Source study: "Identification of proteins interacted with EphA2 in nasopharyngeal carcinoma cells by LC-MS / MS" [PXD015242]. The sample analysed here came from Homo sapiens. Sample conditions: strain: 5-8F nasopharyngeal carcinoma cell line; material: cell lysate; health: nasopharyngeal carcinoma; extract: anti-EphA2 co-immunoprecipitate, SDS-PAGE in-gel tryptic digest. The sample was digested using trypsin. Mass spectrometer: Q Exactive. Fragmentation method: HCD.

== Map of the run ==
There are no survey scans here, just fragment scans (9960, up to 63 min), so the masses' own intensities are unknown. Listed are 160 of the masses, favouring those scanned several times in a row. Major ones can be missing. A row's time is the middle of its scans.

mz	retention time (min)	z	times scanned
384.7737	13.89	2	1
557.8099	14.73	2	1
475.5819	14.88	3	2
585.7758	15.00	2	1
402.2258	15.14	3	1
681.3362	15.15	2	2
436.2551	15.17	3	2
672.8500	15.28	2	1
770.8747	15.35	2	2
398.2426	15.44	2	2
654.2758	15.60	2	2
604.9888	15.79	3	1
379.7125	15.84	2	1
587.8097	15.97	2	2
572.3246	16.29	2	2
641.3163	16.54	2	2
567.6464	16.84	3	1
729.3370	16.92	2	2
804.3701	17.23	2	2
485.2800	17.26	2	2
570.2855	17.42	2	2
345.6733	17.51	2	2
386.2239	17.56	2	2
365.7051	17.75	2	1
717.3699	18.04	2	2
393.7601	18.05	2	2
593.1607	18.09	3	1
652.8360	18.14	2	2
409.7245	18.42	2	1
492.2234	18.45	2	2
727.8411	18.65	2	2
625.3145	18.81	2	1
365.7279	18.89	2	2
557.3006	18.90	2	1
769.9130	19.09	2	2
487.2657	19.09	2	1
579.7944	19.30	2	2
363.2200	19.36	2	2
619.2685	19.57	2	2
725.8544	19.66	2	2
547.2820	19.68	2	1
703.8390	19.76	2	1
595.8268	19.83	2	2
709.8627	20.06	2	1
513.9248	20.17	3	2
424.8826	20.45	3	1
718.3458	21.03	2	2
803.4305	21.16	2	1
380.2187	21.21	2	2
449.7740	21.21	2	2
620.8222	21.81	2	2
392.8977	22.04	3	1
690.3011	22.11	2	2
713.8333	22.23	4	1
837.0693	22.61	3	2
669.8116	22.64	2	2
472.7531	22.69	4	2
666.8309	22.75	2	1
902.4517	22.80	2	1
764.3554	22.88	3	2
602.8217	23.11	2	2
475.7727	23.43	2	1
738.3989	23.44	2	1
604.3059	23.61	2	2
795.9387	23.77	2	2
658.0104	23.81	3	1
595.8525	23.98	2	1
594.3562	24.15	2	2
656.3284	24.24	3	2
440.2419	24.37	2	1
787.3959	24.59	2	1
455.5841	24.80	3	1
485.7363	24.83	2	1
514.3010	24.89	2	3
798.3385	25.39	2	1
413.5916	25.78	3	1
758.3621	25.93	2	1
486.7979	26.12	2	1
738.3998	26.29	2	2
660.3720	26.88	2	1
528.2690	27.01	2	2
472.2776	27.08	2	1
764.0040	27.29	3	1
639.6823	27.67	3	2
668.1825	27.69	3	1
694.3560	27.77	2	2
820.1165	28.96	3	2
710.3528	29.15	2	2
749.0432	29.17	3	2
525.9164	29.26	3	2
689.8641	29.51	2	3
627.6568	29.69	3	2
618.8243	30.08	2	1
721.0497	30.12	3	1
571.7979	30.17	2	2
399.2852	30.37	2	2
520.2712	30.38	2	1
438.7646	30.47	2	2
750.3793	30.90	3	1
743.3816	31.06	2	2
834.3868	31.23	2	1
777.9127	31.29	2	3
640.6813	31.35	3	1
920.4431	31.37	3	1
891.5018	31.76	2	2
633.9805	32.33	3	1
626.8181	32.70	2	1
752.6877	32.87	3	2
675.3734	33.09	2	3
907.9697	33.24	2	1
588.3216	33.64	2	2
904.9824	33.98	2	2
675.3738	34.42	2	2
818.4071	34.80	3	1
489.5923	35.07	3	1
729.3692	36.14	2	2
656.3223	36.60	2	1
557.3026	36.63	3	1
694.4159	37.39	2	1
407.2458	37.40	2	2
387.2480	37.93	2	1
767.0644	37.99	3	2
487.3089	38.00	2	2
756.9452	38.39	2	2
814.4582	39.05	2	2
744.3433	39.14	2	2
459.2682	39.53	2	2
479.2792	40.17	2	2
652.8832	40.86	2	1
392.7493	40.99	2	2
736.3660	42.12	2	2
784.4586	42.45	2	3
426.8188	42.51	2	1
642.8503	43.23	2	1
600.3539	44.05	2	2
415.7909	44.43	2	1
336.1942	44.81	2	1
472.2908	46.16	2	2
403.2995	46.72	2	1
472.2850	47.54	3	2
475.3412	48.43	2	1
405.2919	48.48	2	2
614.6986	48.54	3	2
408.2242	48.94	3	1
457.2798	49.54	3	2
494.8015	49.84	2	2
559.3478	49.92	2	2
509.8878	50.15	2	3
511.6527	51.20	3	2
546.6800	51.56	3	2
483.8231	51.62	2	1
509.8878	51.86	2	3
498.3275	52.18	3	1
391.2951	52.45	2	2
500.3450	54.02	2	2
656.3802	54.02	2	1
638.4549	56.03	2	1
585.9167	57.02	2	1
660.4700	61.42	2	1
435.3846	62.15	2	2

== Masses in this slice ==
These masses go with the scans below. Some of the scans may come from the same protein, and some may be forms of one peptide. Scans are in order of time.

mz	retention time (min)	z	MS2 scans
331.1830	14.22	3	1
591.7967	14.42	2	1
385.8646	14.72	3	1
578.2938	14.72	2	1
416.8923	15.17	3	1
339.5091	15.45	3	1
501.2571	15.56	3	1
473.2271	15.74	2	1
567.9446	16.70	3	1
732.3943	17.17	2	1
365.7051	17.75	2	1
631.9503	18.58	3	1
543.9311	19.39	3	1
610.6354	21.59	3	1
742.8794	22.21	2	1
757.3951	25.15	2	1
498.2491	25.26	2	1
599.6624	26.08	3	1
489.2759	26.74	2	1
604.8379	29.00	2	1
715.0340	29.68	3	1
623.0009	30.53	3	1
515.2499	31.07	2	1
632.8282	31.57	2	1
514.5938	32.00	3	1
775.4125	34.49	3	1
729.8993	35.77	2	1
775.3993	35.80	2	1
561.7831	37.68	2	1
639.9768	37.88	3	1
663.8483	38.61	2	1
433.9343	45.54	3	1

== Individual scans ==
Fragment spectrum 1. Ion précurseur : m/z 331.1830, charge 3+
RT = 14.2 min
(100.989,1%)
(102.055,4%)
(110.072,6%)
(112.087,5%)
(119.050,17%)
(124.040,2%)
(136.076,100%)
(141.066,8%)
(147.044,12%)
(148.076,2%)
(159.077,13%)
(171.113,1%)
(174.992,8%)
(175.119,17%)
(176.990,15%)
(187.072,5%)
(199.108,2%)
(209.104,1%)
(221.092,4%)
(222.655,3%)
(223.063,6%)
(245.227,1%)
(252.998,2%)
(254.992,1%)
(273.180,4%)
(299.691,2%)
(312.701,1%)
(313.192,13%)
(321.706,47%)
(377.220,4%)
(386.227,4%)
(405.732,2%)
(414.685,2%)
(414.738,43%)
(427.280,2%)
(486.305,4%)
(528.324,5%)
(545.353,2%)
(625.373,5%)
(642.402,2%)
Peaks accounted for:
immonium E 102.06
immonium R-NH3 112.09
immonium Y 136.08
internal GE-CO 159.08
internal PT-CO 171.11
y1 175.12
internal GE 187.07
internal PT 199.11
b2 221.09
y3^2 222.66
y4^2 273.18
y5-H2O^2 312.70
y5-NH3^2 313.19
y5^2 321.71
y6-H2O^2 377.22
y6^2 386.23
y7-H2O^2 405.73
y7^2 414.74
y3-NH3 427.28
y4-NH3 528.32
y4 545.35
y5-NH3 625.37
y5 642.40
Shortlist:
1. YGEPTLRR (confidence 99%)
From: 26S proteasome non-ATPase regulatory subunit 2 (PSMD2, Q13200)

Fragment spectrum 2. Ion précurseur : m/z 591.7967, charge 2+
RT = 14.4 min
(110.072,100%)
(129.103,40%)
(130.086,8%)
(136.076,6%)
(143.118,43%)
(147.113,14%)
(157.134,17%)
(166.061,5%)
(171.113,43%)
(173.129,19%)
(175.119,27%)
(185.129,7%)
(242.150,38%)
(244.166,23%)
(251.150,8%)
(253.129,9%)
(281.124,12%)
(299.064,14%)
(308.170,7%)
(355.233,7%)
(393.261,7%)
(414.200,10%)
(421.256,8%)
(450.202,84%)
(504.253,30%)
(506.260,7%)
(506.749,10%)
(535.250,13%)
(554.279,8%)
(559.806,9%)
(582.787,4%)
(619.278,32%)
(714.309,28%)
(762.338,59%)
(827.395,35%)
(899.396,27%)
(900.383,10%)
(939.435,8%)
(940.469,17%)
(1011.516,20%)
Peaks accounted for:
immonium H 110.07
a2 143.12
b2 171.11
y1 175.12
internal IH 251.15
internal HE(me)-CO 253.13
internal HE(me) 281.12
internal GIH 308.17
a4 393.26
b4 421.26
y7^2 450.20
y4 504.25
y8^2 506.75
y9^2 535.25
prec-H2O^2 582.79
y5 619.28
y6 762.34
y7 899.40
Shortlist:
1. LGIHE(me)DSQNR (confidence 90%)
From: Heat shock protein HSP 90-alpha (HSP90AA1, P07900)

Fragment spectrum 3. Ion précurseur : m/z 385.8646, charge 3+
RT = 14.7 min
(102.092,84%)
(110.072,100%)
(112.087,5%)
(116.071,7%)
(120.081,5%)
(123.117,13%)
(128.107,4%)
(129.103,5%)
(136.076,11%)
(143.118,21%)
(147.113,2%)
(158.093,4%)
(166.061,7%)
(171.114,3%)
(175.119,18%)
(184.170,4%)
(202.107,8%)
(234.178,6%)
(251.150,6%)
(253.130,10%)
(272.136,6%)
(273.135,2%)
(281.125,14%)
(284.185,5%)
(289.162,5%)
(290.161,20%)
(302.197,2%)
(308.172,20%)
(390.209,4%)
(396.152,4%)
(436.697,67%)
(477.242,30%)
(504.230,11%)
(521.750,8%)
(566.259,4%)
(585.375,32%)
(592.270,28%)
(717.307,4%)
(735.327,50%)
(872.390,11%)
Peaks accounted for:
immonium H 110.07
immonium R-NH3 112.09
a2 143.12
y1-NH3 158.09
b2 171.11
y1 175.12
internal IH 251.15
internal HE(me)-CO 253.13
y2-NH3 272.14
internal HE(me) 281.13
y2 289.16
internal GIH 308.17
y3 390.21
internal HE(me)D 396.15
y7^2 436.70
y4 477.24
y9^2 521.75
y5 592.27
y6 735.33
y7 872.39
Shortlist:
1. LGIHE(me)DSTNR (confidence 90%)
From: Heat shock protein HSP 90-beta (HSP90AB1, P08238)

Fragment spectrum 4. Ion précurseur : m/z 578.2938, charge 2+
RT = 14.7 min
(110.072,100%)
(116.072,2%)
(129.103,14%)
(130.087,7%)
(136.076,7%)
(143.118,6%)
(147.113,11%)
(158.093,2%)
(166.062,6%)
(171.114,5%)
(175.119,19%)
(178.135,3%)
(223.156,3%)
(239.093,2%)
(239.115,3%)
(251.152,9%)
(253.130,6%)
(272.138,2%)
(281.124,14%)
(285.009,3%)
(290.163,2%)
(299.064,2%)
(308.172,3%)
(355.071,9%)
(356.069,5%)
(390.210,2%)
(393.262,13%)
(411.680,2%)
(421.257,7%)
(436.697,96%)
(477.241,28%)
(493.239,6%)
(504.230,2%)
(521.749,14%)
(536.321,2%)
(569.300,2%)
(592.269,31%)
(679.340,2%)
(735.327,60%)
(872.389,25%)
Same neutral mass as scan 3, at another charge and at about the same time. Recurring here: that scan's y1, y3, y4, y5, y6, y7, y7^2 and y9^2.
Peaks accounted for:
immonium H 110.07
a2 143.12
y1-NH3 158.09
b2 171.11
y1 175.12
internal IH-CO 223.16
internal IH 251.15
internal HE(me)-CO 253.13
y2-NH3 272.14
internal HE(me) 281.12
internal GIH 308.17
y3 390.21
a4 393.26
b4 421.26
y7^2 436.70
y4 477.24
y8^2 493.24
y9^2 521.75
y5 592.27
b6 679.34
y6 735.33
y7 872.39
Shortlist:
1. LGIHE(me)DSTNR (confidence 90%)
From: Heat shock protein HSP 90-beta (HSP90AB1, P08238)

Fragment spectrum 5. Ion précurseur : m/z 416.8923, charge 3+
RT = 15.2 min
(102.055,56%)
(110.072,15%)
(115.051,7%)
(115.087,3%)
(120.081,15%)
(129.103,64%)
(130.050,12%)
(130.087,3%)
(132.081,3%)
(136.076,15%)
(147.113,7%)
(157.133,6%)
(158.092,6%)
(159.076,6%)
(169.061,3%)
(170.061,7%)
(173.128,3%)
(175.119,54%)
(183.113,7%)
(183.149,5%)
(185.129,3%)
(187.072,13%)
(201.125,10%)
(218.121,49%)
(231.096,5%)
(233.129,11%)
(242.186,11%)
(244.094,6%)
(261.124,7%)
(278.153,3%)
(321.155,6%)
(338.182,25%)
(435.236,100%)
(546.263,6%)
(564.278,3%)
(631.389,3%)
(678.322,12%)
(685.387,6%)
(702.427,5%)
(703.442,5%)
Peaks accounted for:
immonium E 102.06
internal GG 115.05
immonium Y 136.08
y1-NH3 158.09
internal EG-CO 159.08
internal EG-H2O 169.06
internal VT-CO 173.13
y1 175.12
internal VT-H2O 183.11
internal EG 187.07
internal VT 201.13
y3^2 218.12
internal TE 231.10
internal PY-CO 233.13
b2 242.19
internal EGG 244.09
internal PY 261.12
y2-NH3 321.16
y2 338.18
y3 435.24
y4-H2O 546.26
y4 564.28
y6 678.32
b7 685.39
Shortlist:
1. LKVTEGGEPYR (confidence 98%)
From: Neutral alpha-glucosidase AB (GANAB, Q14697)

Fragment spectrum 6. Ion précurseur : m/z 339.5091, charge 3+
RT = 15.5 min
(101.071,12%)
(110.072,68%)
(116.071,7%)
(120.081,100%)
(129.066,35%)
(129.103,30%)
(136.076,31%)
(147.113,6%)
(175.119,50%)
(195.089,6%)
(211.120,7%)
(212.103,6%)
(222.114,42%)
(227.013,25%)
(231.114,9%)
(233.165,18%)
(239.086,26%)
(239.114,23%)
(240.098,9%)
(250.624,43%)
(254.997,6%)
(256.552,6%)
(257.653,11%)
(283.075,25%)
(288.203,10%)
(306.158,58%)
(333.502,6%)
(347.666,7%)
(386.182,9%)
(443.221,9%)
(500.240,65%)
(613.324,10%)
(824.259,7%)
Peaks accounted for:
a1 101.07
immonium H 110.07
immonium F 120.08
y1 175.12
internal GH 195.09
y3^2 222.11
b2-H2O 239.11
b2-NH3 240.10
y4^2 250.62
y2 306.16
prec-H2O^3 333.50
b6-NH3^2 347.67
b3-H2O 386.18
y3 443.22
y4 500.24
y5 613.32
Shortlist:
1. QQFLGHMR (confidence 99%)
From: Aspartyl/asparaginyl beta-hydroxylase (ASPH, Q12797)

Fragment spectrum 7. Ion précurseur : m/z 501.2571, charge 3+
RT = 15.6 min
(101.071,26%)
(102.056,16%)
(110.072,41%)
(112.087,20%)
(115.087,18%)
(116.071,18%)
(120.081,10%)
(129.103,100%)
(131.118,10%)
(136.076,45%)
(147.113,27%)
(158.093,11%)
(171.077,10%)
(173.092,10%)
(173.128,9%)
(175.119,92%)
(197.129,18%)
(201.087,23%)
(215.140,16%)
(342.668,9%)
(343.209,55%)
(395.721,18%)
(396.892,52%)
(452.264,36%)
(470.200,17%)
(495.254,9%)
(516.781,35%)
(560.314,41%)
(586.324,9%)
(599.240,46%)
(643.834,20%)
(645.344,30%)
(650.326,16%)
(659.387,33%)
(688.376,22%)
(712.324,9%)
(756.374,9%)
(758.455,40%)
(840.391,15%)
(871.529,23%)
Peaks accounted for:
immonium Q 101.07
immonium E 102.06
immonium R-NH3 112.09
y1-H2O 129.10
y1 147.11
y6^2 395.72
y7^2 452.26
b4 470.20
prec-H2O^3 495.25
y8^2 516.78
b5 599.24
y5 659.39
b6 712.32
Shortlist:
1. (pyro)-QRDSEIMQQKQK (confidence 90%)
From: Small EDRK-rich factor 2 (SERF2, P84101)

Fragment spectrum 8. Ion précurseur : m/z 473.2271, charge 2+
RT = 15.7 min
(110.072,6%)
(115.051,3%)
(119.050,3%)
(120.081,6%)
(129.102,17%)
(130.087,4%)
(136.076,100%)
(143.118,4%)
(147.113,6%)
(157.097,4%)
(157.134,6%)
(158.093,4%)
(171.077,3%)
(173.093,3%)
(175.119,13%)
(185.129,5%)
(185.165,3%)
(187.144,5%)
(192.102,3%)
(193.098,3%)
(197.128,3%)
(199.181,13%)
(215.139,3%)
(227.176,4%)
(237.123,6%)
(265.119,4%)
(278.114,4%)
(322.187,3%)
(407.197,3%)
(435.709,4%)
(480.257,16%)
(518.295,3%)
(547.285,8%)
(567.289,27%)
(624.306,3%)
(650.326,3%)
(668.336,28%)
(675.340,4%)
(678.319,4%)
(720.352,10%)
Peaks accounted for:
b2 115.05
immonium F 120.08
immonium Y 136.08
y1-NH3 158.09
y1 175.12
internal YT-CO 237.12
internal YT 265.12
b3 278.11
y2 322.19
y7-H2O^2 407.20
y8-H2O^2 435.71
y4 480.26
y5 567.29
y6-H2O 650.33
y6 668.34
Shortlist:
1. GGYTSGTFR (confidence 99%)
From: DNA replication licensing factor MCM3 (MCM3, P25205)

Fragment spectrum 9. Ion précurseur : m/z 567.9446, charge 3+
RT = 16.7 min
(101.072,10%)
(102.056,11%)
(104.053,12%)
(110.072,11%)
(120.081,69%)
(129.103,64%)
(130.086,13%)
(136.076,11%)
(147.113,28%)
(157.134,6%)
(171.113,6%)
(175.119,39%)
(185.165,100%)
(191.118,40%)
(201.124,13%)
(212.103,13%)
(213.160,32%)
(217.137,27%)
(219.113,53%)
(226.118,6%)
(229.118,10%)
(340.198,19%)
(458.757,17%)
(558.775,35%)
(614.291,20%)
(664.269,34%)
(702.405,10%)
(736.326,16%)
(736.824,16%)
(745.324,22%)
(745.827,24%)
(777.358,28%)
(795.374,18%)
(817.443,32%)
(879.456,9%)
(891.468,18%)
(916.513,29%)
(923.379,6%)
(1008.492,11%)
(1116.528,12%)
Peaks accounted for:
immonium E 102.06
y1 175.12
a2 185.17
b2 213.16
internal PNK 340.20
y9^2 558.78
y10-H2O^2 614.29
y5 664.27
y12-H2O^2 736.33
y12-NH3^2 736.82
y12^2 745.32
y12^2 isotope 745.83
y6 777.36
y9 1116.53
Shortlist:
1. IVEDEPNKIC(cam)E(me)ADR (confidence 25%)
2. IVEDEPNKIC(cam)EAD(me)R (confidence 10%)
The fragments leave the site open.
From: Exportin-2 (CSE1L, P55060), if the peptide is right

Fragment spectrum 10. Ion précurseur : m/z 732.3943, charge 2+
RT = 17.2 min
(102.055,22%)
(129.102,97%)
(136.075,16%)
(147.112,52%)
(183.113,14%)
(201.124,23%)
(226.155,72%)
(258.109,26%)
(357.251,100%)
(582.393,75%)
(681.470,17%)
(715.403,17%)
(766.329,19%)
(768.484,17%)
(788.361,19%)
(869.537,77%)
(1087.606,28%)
Peaks accounted for:
y1-H2O 129.10
y1 147.11
internal PK 226.16
b3-H2O 258.11
y3 357.25
y5 582.39
y6 681.47
y7 768.48
y8 869.54
y10 1087.61
Shortlist:
1. SSTTSMTSVPKPLK (confidence 99%)
From: 26S proteasome non-ATPase regulatory subunit 2 (PSMD2, Q13200)

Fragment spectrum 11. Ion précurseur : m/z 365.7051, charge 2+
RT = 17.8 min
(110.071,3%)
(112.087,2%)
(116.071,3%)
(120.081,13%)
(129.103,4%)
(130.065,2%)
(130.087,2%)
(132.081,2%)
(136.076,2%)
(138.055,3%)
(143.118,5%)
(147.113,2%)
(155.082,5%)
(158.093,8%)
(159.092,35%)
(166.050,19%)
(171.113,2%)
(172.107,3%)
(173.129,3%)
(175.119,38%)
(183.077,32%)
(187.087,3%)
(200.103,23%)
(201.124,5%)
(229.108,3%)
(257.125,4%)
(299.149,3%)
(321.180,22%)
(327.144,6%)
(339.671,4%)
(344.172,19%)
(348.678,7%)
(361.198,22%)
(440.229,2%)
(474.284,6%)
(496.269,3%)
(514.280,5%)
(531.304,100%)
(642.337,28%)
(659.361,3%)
Peaks accounted for: -
Shortlist: unknown

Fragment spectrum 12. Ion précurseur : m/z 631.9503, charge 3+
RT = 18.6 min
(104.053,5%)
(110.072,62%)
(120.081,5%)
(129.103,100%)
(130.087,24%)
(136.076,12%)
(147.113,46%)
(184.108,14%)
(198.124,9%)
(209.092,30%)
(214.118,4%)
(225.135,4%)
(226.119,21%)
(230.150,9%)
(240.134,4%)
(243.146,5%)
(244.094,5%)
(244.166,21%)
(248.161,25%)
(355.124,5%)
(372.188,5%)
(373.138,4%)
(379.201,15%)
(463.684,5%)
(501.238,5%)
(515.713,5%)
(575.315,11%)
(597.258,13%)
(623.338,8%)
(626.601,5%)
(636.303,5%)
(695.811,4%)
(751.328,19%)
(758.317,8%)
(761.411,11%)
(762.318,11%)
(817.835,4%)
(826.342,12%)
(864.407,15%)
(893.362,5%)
Peaks accounted for:
immonium M 104.05
immonium H 110.07
y1-H2O 129.10
y1-NH3 130.09
immonium Y 136.08
y1 147.11
b2-H2O 225.14
b2-NH3 226.12
y2-H2O 230.15
b2 243.15
internal DQ 244.09
y2 248.16
internal EDQ-H2O 355.12
b3 372.19
internal EDQ 373.14
y3 379.20
y9^2 501.24
b8^2 515.71
b5-H2O 597.26
y6 636.30
y12-NH3^2 695.81
y7 751.33
b13^2 758.32
y14-NH3^2 817.84
y14^2 826.34
y8 864.41
b7 893.36
Shortlist:
1. NKEDQYDHLDAADMTK (confidence 99%)
From: Heat shock 70 kDa protein 4 (HSPA4, P34932)

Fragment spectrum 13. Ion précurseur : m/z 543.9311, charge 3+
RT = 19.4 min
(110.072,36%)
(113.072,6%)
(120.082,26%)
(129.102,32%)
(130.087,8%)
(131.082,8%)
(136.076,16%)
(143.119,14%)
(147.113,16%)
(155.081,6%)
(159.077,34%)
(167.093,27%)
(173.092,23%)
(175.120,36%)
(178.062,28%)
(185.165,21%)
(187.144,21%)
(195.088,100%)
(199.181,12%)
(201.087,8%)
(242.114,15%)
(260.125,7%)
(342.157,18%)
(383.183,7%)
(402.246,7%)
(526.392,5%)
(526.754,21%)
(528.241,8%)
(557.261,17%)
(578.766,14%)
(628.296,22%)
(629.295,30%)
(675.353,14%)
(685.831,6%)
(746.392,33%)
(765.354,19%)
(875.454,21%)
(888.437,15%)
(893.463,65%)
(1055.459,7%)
Peaks accounted for:
immonium H 110.07
immonium F 120.08
a2 131.08
b2 159.08
y1 175.12
b3-H2O 242.11
b3 260.13
y6^2 383.18
y8^2 528.24
y4 557.26
y9^2 578.77
y5 628.30
y10^2 629.30
y11^2 685.83
y6 765.35
Shortlist:
1. TGTITTFE(me)HAHNMR (confidence 85%)
From: Elongation factor 2 (EEF2, P13639)

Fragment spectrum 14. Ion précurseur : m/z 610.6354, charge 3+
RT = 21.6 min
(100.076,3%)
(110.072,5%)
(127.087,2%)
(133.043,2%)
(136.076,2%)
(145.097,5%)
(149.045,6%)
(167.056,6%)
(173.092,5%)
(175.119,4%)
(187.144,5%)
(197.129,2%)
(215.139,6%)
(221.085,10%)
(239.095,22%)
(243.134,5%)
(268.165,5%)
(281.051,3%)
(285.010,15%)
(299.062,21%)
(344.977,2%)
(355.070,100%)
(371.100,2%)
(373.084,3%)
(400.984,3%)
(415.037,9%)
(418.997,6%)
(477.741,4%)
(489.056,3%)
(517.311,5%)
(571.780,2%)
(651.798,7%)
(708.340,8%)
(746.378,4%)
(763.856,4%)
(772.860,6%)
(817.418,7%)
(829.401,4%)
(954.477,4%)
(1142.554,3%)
Peaks accounted for:
immonium H 110.07
immonium C(cam) 133.04
a2 145.10
b2 173.09
y1 175.12
b3-H2O 268.17
y9^2 477.74
y5 517.31
y11^2 571.78
y12^2 651.80
y13^2 708.34
y7 746.38
y14-H2O^2 763.86
y14^2 772.86
y8 817.42
y15^2 829.40
y9 954.48
y11 1142.55
Shortlist:
1. ATIELC(cam)STHANDASALR (confidence 99%)
From: Exportin-2 (CSE1L, P55060)

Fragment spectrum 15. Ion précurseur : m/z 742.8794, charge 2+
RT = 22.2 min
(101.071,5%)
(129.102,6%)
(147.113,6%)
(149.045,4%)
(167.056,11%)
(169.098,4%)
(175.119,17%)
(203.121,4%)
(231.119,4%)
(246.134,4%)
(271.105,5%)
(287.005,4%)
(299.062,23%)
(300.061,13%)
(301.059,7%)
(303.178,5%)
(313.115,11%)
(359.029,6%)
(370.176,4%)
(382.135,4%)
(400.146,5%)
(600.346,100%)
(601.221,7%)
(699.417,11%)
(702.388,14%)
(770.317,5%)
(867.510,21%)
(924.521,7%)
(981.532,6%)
Peaks accounted for:
a1 101.07
internal PA 169.10
y1 175.12
y2 303.18
b4-NH3 313.12
b5-NH3 400.15
y5 600.35
b8-NH3 601.22
y6 699.42
y8 867.51
y9 924.52
Shortlist:
1. QSGGSSGGPAVPTVQR (confidence 90%)
From: Staphylococcal nuclease domain-containing protein 1 (SND1, Q7KZF4)

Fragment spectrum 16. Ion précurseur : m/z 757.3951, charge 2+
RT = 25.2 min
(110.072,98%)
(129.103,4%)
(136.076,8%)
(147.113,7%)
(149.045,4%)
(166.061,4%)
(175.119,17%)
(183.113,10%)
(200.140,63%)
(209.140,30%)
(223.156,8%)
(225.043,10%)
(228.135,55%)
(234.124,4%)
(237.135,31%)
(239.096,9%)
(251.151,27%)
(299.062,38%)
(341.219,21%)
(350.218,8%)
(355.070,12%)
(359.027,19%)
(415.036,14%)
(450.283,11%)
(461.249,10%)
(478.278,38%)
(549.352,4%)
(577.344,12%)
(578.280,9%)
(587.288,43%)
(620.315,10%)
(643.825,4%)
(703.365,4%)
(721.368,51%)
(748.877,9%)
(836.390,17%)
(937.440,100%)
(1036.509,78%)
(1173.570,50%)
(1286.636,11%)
Peaks accounted for:
immonium H 110.07
y1 175.12
a2 200.14
internal HV-CO 209.14
internal LH-CO 223.16
b2 228.14
internal HV 237.14
internal LH 251.15
b3 341.22
internal LHV 350.22
a4 450.28
b4-NH3 461.25
b4 478.28
a5 549.35
b5 577.34
y11-H2O^2 578.28
y11^2 587.29
y6 620.32
y12^2 643.83
y7 721.37
prec-NH3^2 748.88
y8 836.39
y9 937.44
y10 1036.51
y11 1173.57
Shortlist:
1. NLLHVTDTGVGMTR (confidence 99%)
From: Endoplasmin (HSP90B1, P14625)

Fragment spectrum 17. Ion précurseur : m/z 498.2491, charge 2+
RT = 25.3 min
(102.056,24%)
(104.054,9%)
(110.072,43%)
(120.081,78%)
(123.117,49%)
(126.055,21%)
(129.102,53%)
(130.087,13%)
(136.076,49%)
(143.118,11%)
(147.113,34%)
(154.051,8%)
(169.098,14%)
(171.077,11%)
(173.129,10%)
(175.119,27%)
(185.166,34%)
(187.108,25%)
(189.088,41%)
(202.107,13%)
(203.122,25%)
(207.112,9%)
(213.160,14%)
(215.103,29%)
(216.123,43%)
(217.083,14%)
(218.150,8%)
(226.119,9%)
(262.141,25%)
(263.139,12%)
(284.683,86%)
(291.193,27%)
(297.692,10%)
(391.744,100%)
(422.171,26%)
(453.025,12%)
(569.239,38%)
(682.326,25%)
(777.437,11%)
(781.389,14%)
Peaks accounted for:
immonium F 120.08
y1-H2O 129.10
y1-NH3 130.09
y1 147.11
a2 187.11
b2 215.10
y2 262.14
y3 422.17
y4 569.24
y5 682.33
y6 781.39
Shortlist:
1. VDVIFC(cam)DK (confidence 99%)
From: Ubiquitin carboxyl-terminal hydrolase 7 (USP7, Q93009)

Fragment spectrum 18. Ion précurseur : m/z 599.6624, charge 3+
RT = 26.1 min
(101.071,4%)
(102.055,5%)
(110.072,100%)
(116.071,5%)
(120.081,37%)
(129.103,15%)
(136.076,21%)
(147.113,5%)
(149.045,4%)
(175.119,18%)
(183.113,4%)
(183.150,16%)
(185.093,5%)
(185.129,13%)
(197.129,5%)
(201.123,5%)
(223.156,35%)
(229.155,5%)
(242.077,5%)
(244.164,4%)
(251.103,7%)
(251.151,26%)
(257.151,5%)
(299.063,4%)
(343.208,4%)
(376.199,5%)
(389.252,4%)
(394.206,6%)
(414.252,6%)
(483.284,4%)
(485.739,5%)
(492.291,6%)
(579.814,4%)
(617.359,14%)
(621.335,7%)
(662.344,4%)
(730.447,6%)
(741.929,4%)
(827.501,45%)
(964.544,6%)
Peaks accounted for:
immonium E 102.06
immonium H 110.07
y1 175.12
a2 223.16
internal LE(me)-CO 229.16
b2 251.15
internal LE(me) 257.15
b3-H2O 376.20
y3 389.25
b3 394.21
y7^2 414.25
b8^2 485.74
y10-H2O^2 579.81
y5 617.36
b5 621.34
y6 730.45
y7 827.50
y8 964.54
Shortlist:
1. HLE(me)INPDHPIVETLR (confidence 90%)
From: Heat shock protein HSP 90-beta (HSP90AB1, P08238)

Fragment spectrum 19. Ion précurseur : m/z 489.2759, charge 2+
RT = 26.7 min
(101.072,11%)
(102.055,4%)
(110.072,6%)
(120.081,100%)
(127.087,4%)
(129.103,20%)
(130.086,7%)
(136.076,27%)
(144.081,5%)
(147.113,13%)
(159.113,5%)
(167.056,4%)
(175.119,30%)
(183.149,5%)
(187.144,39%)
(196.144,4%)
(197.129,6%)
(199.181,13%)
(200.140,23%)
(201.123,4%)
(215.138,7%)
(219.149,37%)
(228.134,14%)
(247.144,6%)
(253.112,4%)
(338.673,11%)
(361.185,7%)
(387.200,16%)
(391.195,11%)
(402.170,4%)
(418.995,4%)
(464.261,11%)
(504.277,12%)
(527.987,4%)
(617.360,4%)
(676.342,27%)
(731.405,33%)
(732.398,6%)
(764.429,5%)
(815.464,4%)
Peaks accounted for:
immonium E 102.06
immonium F 120.08
y1 175.12
internal NL-CO 200.14
internal IS 201.12
a2 219.15
internal NL 228.13
b2 247.14
b3 361.19
y3 391.20
y4 504.28
y5 617.36
y6 731.41
Shortlist:
1. FVNLISER (confidence 98%)
From: Ribosomal biogenesis protein LAS1L (LAS1L, Q9Y4W2)

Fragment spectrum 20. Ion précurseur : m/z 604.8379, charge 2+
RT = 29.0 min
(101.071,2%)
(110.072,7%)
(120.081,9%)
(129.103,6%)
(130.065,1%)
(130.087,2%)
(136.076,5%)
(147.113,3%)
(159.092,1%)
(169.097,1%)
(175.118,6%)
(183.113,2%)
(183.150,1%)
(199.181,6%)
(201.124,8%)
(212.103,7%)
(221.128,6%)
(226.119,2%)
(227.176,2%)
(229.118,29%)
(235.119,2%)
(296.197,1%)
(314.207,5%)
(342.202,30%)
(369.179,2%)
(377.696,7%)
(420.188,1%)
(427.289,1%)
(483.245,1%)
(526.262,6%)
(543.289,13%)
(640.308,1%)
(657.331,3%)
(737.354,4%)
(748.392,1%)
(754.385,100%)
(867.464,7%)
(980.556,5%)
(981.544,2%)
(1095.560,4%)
Peaks accounted for:
immonium Q 101.07
y1 175.12
internal II-CO 199.18
a2 201.12
internal PN 212.10
internal PQ 226.12
internal II 227.18
b2 229.12
a3 314.21
b3 342.20
y6-NH3^2 369.18
y6^2 377.70
y4-NH3 526.26
y4 543.29
y5-NH3 640.31
y5 657.33
y6-NH3 737.35
y6 754.39
y7 867.46
y8 980.56
Shortlist:
1. IDIIPNPQE(me)R (confidence 85%)
From: Heat shock protein HSP 90-beta (HSP90AB1, P08238) (or a close relative)

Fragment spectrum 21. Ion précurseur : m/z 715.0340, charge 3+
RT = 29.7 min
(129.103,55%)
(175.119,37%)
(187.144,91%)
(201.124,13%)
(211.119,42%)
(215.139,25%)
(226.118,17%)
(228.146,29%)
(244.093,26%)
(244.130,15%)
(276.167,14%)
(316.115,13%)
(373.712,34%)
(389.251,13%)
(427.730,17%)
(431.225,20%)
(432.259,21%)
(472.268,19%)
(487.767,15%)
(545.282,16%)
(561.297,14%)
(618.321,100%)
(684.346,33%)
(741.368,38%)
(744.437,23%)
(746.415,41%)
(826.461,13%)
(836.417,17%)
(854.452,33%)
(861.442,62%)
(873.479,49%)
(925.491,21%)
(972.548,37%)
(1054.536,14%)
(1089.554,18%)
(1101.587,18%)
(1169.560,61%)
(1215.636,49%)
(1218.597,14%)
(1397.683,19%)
Peaks accounted for:
y1 175.12
b2-NH3 211.12
b2 228.15
internal DK 244.13
internal AED 316.12
y7^2 373.71
b8^2 427.73
y8^2 431.23
y4 432.26
b4 472.27
y9^2 487.77
y10^2 545.28
y5 561.30
y6 618.32
b6 684.35
b7 741.37
y7 746.42
a8 826.46
y16^2 836.42
b8 854.45
y8 861.44
b9 925.49
b10 1054.54
y10 1089.55
b11 1169.56
y11 1218.60
b13 1397.68
Shortlist:
1. ARPFPDGLAEDIDKGEVSAR (confidence 99%)
From: Elongation factor 2 (EEF2, P13639)

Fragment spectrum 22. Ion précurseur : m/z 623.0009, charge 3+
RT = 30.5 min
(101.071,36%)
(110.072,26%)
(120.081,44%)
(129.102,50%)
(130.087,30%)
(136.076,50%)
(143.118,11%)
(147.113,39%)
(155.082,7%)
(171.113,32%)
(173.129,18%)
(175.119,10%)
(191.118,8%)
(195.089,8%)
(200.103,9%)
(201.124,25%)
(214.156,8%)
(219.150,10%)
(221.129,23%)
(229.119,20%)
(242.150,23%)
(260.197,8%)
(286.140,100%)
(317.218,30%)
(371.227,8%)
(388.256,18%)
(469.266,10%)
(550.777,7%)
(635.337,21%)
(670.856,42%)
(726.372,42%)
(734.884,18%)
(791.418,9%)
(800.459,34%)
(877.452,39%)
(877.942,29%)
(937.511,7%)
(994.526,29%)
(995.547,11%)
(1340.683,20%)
Peaks accounted for:
immonium Q 101.07
immonium H 110.07
immonium F 120.08
y1-H2O 129.10
y1-NH3 130.09
a2 143.12
y1 147.11
b2 171.11
internal GH 195.09
internal QA 200.10
internal DL-CO 201.12
internal LQ-CO 214.16
internal DL 229.12
internal LQ 242.15
y2 260.20
b3 286.14
y3 317.22
y4-NH3 371.23
y4 388.26
y10^2 469.27
y13^2 635.34
y14^2 670.86
y15-NH3^2 726.37
y15^2 734.88
y16^2 791.42
y9 800.46
y18^2 877.45
y10 937.51
Shortlist:
1. IGDLQAFQGHGAGNLAGLK (confidence 99%)
From: Amino acid transporter heavy chain SLC3A2 (SLC3A2, P08195)

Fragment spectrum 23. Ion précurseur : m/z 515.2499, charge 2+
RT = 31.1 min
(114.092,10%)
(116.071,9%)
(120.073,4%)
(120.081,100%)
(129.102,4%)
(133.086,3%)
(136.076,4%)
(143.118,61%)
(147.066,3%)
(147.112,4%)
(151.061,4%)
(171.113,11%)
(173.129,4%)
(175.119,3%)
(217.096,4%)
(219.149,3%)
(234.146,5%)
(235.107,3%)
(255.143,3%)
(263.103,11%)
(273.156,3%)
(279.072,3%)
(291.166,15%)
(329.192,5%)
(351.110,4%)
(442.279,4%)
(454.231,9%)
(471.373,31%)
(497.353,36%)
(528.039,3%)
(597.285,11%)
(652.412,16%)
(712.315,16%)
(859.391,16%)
Peaks accounted for:
immonium F 120.08
y1-H2O 129.10
immonium Y 136.08
a2 143.12
y1 147.11
b2 171.11
y2 234.15
internal FD-CO 235.11
internal FD 263.10
y3-H2O 273.16
y3 291.17
y4 454.23
y5 597.29
y6 712.32
y7 859.39
Shortlist:
1. GLFDE(me)YGSK (confidence 90%)
From: Endoplasmin (HSP90B1, P14625) (or a close relative)

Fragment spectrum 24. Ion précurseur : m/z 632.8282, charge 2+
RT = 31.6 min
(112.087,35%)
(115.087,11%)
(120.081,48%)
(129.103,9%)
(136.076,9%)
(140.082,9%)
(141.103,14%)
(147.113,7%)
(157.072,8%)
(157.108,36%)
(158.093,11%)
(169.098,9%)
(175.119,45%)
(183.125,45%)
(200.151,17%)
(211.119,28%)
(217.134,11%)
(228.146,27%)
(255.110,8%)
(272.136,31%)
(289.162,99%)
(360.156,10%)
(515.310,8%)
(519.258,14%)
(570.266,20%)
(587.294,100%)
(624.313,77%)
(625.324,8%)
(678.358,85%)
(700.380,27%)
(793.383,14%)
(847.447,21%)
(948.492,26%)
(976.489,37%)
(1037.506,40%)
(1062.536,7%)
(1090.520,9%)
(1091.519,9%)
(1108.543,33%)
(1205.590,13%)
Peaks accounted for:
immonium R-NH3 112.09
immonium F 120.08
internal AP-CO 141.10
y1-H2O 157.11
y1-NH3 158.09
internal AP 169.10
y1 175.12
a2 200.15
b2-NH3 211.12
b2 228.15
y2-NH3 272.14
y2 289.16
internal PFD 360.16
y8^2 519.26
b5-NH3 570.27
b5 587.29
prec-NH3^2 624.31
y5 678.36
b6 700.38
y6 793.38
b7 847.45
a8 948.49
b8 976.49
y8 1037.51
y9-NH3 1091.52
y9 1108.54
Shortlist:
1. RAPFDLFENR (confidence 99%)
From: Heat shock protein HSP 90-alpha (HSP90AA1, P07900)

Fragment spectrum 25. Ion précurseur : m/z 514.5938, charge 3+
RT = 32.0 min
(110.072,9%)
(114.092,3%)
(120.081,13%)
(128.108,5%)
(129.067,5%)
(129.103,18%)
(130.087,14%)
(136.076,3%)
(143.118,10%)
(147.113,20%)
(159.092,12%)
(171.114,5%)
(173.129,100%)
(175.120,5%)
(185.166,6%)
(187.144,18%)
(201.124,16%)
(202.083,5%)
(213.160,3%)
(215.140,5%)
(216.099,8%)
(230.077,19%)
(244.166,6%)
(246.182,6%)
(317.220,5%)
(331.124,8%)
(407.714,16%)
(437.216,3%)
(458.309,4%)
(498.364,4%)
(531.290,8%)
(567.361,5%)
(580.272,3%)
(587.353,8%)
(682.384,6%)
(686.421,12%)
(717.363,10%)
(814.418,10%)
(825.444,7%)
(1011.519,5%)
Peaks accounted for:
immonium H 110.07
y1-H2O 129.10
y1-NH3 130.09
internal AV-CO 143.12
y1 147.11
immonium W 159.09
internal AV 171.11
a2 173.13
internal LT-CO 187.14
b2 201.12
internal ND-CO 202.08
internal LT 215.14
internal TN 216.10
internal ND 230.08
y2 246.18
y3 317.22
internal TND 331.12
internal DHLA 437.22
y5 567.36
y6 682.38
y7 825.44
y8 1011.52
Shortlist:
1. SLTNDWE(me)DHLAVK (confidence 85%)
From: Heat shock protein HSP 90-alpha (HSP90AA1, P07900) (or a close relative)

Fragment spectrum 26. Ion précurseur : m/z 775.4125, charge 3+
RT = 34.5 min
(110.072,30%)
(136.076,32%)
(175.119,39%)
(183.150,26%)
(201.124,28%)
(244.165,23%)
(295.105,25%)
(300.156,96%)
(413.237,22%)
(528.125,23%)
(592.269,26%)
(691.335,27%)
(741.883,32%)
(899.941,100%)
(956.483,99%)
Peaks accounted for:
y1 175.12
internal LS 201.12
b3 300.16
b4 413.24
y13^2 741.88
y16^2 899.94
y17^2 956.48
Shortlist:
1. ADLLLSTQPGREEGSPLE(me)LER (confidence 10%)
2. ADLLLSTQPGREEGSPLELE(me)R (confidence 10%)
3. ADLLLSTQPGREE(me)GSPLELER (confidence 10%)
4. ADLLLSTQPGRE(me)EGSPLELER (confidence 10%)
The fragments leave the site open.
From: Amino acid transporter heavy chain SLC3A2 (SLC3A2, P08195), if the peptide is right

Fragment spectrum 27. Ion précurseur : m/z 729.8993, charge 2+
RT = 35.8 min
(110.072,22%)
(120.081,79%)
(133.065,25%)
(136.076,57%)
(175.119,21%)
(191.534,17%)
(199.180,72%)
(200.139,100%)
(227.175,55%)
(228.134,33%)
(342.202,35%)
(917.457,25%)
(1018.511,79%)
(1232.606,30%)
Peaks accounted for:
y1 175.12
a2 199.18
b2 227.18
internal GGL 228.13
b3 342.20
y9 917.46
y10 1018.51
y12 1232.61
Shortlist:
1. LLDVTGGLGTDELR (confidence 90%)
From: Ribosomal biogenesis protein LAS1L (LAS1L, Q9Y4W2)

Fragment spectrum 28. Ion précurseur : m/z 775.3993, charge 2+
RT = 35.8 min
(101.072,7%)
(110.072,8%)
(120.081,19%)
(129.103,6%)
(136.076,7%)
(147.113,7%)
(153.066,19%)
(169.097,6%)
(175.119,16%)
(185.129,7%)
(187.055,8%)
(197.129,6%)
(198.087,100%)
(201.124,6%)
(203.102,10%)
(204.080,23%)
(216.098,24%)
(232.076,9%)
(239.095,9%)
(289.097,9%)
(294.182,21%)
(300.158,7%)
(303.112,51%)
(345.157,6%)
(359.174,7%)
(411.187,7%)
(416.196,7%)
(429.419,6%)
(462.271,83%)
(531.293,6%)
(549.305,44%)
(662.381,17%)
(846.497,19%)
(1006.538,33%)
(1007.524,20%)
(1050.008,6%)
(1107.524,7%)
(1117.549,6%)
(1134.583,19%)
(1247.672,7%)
Peaks accounted for:
immonium Q 101.07
immonium F 120.08
y1-H2O 129.10
y1 147.11
internal PA 169.10
internal AL 185.13
internal LS 201.12
a2 204.08
b2 232.08
internal QC(cam) 289.10
y2 294.18
b3 303.11
internal C(cam)AI 345.16
internal C(pam)AL 359.17
b4 416.20
y4 462.27
y5-H2O 531.29
y5 549.31
y6 662.38
y8 846.50
y9 1006.54
y10-NH3 1117.55
y10 1134.58
y11 1247.67
Shortlist:
1. GC(pam)ALQC(cam)AILSPAFK (confidence 75%)
From: Heat shock 70 kDa protein 4 (HSPA4, P34932) (or a close relative), if the peptide is right

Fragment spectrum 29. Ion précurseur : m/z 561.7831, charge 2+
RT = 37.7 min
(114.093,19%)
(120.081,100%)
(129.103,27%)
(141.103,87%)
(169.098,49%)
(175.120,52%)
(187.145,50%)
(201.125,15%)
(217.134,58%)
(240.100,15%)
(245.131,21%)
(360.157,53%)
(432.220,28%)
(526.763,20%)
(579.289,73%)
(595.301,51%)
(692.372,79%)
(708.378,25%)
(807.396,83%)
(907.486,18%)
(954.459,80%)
Peaks accounted for:
immonium F 120.08
a2 141.10
b2 169.10
y1 175.12
internal PF-CO 217.13
internal PF 245.13
internal PFD 360.16
y3 432.22
y4 579.29
y5 692.37
y6 807.40
y7 954.46
Shortlist:
1. APFDLFE(me)NR (confidence 85%)
From: Heat shock protein HSP 90-alpha (HSP90AA1, P07900)

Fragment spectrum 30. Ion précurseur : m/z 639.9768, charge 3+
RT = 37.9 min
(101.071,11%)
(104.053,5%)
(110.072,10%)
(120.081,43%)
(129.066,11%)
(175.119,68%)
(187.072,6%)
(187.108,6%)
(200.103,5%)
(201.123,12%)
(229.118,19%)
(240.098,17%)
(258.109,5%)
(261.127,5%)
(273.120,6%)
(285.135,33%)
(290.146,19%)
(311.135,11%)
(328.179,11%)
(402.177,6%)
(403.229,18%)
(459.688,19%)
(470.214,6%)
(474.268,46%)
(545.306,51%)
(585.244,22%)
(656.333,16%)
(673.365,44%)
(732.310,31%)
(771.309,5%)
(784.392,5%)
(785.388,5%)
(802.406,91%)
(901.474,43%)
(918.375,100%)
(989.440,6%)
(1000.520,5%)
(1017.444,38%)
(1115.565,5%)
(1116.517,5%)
Peaks accounted for: -
Shortlist: none found

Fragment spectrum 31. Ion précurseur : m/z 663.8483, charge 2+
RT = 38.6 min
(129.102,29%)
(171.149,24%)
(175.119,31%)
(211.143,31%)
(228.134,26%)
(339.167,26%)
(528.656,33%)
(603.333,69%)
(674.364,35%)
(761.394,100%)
Peaks accounted for:
y1 175.12
internal PI 211.14
internal NI 228.13
b3 339.17
y5 603.33
y6 674.36
y7 761.39
Shortlist:
1. (pyro)-QNINLSAPIMSR (confidence 90%)
From: DNA replication licensing factor MCM6 (MCM6, Q14566)

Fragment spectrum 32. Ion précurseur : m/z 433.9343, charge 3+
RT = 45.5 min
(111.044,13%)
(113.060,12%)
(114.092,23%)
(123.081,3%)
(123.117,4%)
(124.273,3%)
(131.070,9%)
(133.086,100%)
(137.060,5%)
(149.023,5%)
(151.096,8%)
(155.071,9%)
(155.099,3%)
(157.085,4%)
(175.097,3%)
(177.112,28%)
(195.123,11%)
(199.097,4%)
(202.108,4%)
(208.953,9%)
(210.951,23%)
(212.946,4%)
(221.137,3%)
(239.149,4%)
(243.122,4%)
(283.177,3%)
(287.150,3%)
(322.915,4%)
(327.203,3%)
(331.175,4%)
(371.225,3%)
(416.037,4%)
Peaks accounted for: -
Shortlist: unidentified

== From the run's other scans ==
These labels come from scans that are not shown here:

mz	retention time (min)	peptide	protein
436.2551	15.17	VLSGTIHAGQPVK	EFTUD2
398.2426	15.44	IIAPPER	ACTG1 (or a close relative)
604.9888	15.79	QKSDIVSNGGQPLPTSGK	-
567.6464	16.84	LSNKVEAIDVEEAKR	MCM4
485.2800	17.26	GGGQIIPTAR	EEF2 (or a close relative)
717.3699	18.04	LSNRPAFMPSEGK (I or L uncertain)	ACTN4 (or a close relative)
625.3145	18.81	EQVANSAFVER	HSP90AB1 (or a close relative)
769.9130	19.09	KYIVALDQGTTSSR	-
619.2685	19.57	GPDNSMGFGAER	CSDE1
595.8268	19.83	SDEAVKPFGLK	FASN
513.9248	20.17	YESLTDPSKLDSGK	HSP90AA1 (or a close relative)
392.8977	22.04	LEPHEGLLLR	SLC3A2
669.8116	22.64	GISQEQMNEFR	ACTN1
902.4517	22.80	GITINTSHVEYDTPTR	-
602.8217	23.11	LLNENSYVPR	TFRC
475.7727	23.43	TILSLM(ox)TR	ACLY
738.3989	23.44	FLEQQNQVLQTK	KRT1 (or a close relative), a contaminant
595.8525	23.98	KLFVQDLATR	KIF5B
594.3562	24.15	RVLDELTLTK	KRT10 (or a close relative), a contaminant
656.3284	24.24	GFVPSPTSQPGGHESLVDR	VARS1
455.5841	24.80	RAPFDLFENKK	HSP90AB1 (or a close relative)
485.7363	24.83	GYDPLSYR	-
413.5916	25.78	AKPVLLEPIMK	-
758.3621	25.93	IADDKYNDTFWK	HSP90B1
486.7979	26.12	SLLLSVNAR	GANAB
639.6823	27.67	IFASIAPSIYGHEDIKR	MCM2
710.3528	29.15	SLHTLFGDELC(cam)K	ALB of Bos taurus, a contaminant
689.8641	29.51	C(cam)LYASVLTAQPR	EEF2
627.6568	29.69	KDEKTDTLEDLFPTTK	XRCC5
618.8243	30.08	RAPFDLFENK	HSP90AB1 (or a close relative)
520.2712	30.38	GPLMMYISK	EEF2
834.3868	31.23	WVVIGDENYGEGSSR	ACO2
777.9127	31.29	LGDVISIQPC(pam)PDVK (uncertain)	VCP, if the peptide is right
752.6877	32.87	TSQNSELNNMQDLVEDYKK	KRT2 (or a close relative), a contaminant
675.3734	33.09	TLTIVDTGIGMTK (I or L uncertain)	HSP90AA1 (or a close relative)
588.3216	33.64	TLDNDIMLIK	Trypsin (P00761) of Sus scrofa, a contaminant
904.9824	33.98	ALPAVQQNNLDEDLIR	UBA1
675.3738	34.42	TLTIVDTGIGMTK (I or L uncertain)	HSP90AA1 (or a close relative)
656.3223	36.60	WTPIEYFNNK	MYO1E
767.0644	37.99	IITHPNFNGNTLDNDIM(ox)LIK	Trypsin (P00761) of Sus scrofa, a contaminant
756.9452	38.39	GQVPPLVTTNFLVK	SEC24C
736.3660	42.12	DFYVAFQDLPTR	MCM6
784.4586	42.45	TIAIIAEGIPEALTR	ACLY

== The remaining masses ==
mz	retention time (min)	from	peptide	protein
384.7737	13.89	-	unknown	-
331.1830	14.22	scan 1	YGEPTLRR	PSMD2
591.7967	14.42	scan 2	LGIHE(me)DSQNR	HSP90AA1
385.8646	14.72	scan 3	LGIHE(me)DSTNR	HSP90AB1
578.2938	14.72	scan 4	LGIHE(me)DSTNR	HSP90AB1
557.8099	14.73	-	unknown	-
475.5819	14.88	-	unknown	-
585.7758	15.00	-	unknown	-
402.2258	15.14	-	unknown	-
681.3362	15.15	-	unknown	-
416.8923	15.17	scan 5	LKVTEGGEPYR	GANAB
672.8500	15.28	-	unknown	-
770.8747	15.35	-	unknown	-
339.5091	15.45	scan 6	QQFLGHMR	ASPH
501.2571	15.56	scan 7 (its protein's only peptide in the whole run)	(pyro)-QRDSEIMQQKQK	SERF2 (rests on one peptide)
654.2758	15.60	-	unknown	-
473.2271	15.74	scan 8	GGYTSGTFR	MCM3
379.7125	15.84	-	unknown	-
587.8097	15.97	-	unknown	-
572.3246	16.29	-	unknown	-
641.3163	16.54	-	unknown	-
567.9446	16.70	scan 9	IVEDEPNKIC(cam)E(me)ADR (only a guess)	CSE1L, if the peptide is right
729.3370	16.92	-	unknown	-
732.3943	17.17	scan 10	SSTTSMTSVPKPLK	PSMD2
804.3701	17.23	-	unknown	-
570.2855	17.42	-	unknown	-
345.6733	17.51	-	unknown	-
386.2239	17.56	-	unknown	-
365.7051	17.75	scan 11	unknown	-
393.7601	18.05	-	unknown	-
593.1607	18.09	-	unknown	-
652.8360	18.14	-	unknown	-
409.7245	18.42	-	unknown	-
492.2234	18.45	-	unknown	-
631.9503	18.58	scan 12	NKEDQYDHLDAADMTK	HSPA4
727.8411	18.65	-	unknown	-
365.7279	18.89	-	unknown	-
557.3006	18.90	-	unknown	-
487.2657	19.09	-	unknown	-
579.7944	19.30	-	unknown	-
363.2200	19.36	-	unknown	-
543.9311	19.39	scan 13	TGTITTFE(me)HAHNMR	EEF2
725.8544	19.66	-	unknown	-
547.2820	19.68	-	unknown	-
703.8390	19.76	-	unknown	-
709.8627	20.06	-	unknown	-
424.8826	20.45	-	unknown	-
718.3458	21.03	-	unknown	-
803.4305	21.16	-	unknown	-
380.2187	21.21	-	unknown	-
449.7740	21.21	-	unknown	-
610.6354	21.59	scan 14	ATIELC(cam)STHANDASALR	CSE1L
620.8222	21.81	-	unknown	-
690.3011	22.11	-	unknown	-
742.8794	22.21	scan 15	QSGGSSGGPAVPTVQR	SND1
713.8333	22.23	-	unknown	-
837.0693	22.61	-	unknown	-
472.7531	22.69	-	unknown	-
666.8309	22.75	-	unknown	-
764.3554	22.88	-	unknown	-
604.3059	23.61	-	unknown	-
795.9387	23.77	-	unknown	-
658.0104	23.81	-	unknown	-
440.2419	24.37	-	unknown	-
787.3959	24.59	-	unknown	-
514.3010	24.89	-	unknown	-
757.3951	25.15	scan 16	NLLHVTDTGVGMTR	HSP90B1
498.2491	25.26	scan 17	VDVIFC(cam)DK	USP7
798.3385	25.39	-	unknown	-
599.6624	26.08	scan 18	HLE(me)INPDHPIVETLR	HSP90AB1
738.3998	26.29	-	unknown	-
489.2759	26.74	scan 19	FVNLISER	LAS1L
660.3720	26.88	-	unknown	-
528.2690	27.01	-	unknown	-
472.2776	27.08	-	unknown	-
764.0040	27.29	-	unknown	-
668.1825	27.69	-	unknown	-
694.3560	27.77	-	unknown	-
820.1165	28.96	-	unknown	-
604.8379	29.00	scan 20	IDIIPNPQE(me)R	HSP90AB1 (or a close relative)
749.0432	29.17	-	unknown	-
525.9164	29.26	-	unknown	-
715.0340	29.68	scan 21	ARPFPDGLAEDIDKGEVSAR	EEF2
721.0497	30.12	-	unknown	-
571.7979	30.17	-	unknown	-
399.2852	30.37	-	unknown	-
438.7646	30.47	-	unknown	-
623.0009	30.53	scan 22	IGDLQAFQGHGAGNLAGLK	SLC3A2
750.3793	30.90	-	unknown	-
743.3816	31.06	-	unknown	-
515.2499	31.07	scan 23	GLFDE(me)YGSK	HSP90B1 (or a close relative)
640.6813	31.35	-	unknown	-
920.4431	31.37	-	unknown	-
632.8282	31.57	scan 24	RAPFDLFENR	HSP90AA1
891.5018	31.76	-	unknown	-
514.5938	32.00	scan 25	SLTNDWE(me)DHLAVK	HSP90AA1 (or a close relative)
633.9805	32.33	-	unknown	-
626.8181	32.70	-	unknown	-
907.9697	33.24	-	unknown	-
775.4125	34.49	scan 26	ADLLLSTQPGREEGSPLE(me)LER (only a guess)	SLC3A2, if the peptide is right
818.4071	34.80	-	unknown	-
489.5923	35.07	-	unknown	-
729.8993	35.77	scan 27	LLDVTGGLGTDELR	LAS1L
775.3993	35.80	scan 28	GC(pam)ALQC(cam)AILSPAFK (uncertain)	HSPA4 (or a close relative), if the peptide is right
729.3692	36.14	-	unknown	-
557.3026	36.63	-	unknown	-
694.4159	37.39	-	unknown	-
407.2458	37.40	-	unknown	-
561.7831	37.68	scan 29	APFDLFE(me)NR	HSP90AA1
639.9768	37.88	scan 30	unknown	-
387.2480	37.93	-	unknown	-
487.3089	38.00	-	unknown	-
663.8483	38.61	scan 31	(pyro)-QNINLSAPIMSR	MCM6
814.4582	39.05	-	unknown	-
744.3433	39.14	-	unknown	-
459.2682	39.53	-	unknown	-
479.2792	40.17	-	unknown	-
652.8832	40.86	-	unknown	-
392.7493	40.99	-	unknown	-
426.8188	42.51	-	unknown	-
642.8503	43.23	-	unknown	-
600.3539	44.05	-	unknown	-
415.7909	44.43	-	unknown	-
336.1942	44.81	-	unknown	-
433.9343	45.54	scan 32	unknown	-
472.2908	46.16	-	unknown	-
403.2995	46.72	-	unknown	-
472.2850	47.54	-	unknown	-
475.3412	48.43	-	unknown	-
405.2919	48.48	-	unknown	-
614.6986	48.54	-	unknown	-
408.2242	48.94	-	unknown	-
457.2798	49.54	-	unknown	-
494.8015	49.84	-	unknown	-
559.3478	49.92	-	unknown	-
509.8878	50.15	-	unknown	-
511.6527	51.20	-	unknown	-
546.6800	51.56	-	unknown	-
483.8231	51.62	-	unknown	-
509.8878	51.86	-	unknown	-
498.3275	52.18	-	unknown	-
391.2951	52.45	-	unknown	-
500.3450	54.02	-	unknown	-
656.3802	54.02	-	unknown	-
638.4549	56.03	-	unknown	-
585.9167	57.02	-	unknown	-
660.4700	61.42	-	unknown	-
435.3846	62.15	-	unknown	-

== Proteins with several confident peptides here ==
- Scans 1 and 10: 2 peptides of 26S proteasome non-ATPase regulatory subunit 2 (PSMD2, Q13200). These scans cover residues 84-97 and 681-688 of its 908 residues.
- Scans 2, 24, 25 and 29: 4 peptides of Heat shock protein HSP 90-alpha (HSP90AA1, P07900). These scans cover residues 315-327, 346-355 and 447-456 of its 732 residues. 1 of the peptides could also come from a close relative.
- Scans 3, 4, 18 and 20: 3 peptides of Heat shock protein HSP 90-beta (HSP90AB1, P08238). These scans cover residues 73-82, 439-448 and 625-639 of its 724 residues. 1 of the peptides could also come from a close relative.
- Scans 13 and 21: 2 peptides of Elongation factor 2 (EEF2, P13639). These scans cover residues 482-495 and 606-625 of its 858 residues.
- Scans 16 and 23: 2 peptides of Endoplasmin (HSP90B1, P14625). These scans cover residues 143-156 and 396-404 of its 803 residues. 1 of the peptides could also come from a close relative.
- Scans 19 and 27: 2 peptides of Ribosomal biogenesis protein LAS1L (LAS1L, Q9Y4W2). These scans cover residues 99-112 and 122-129 of its 734 residues.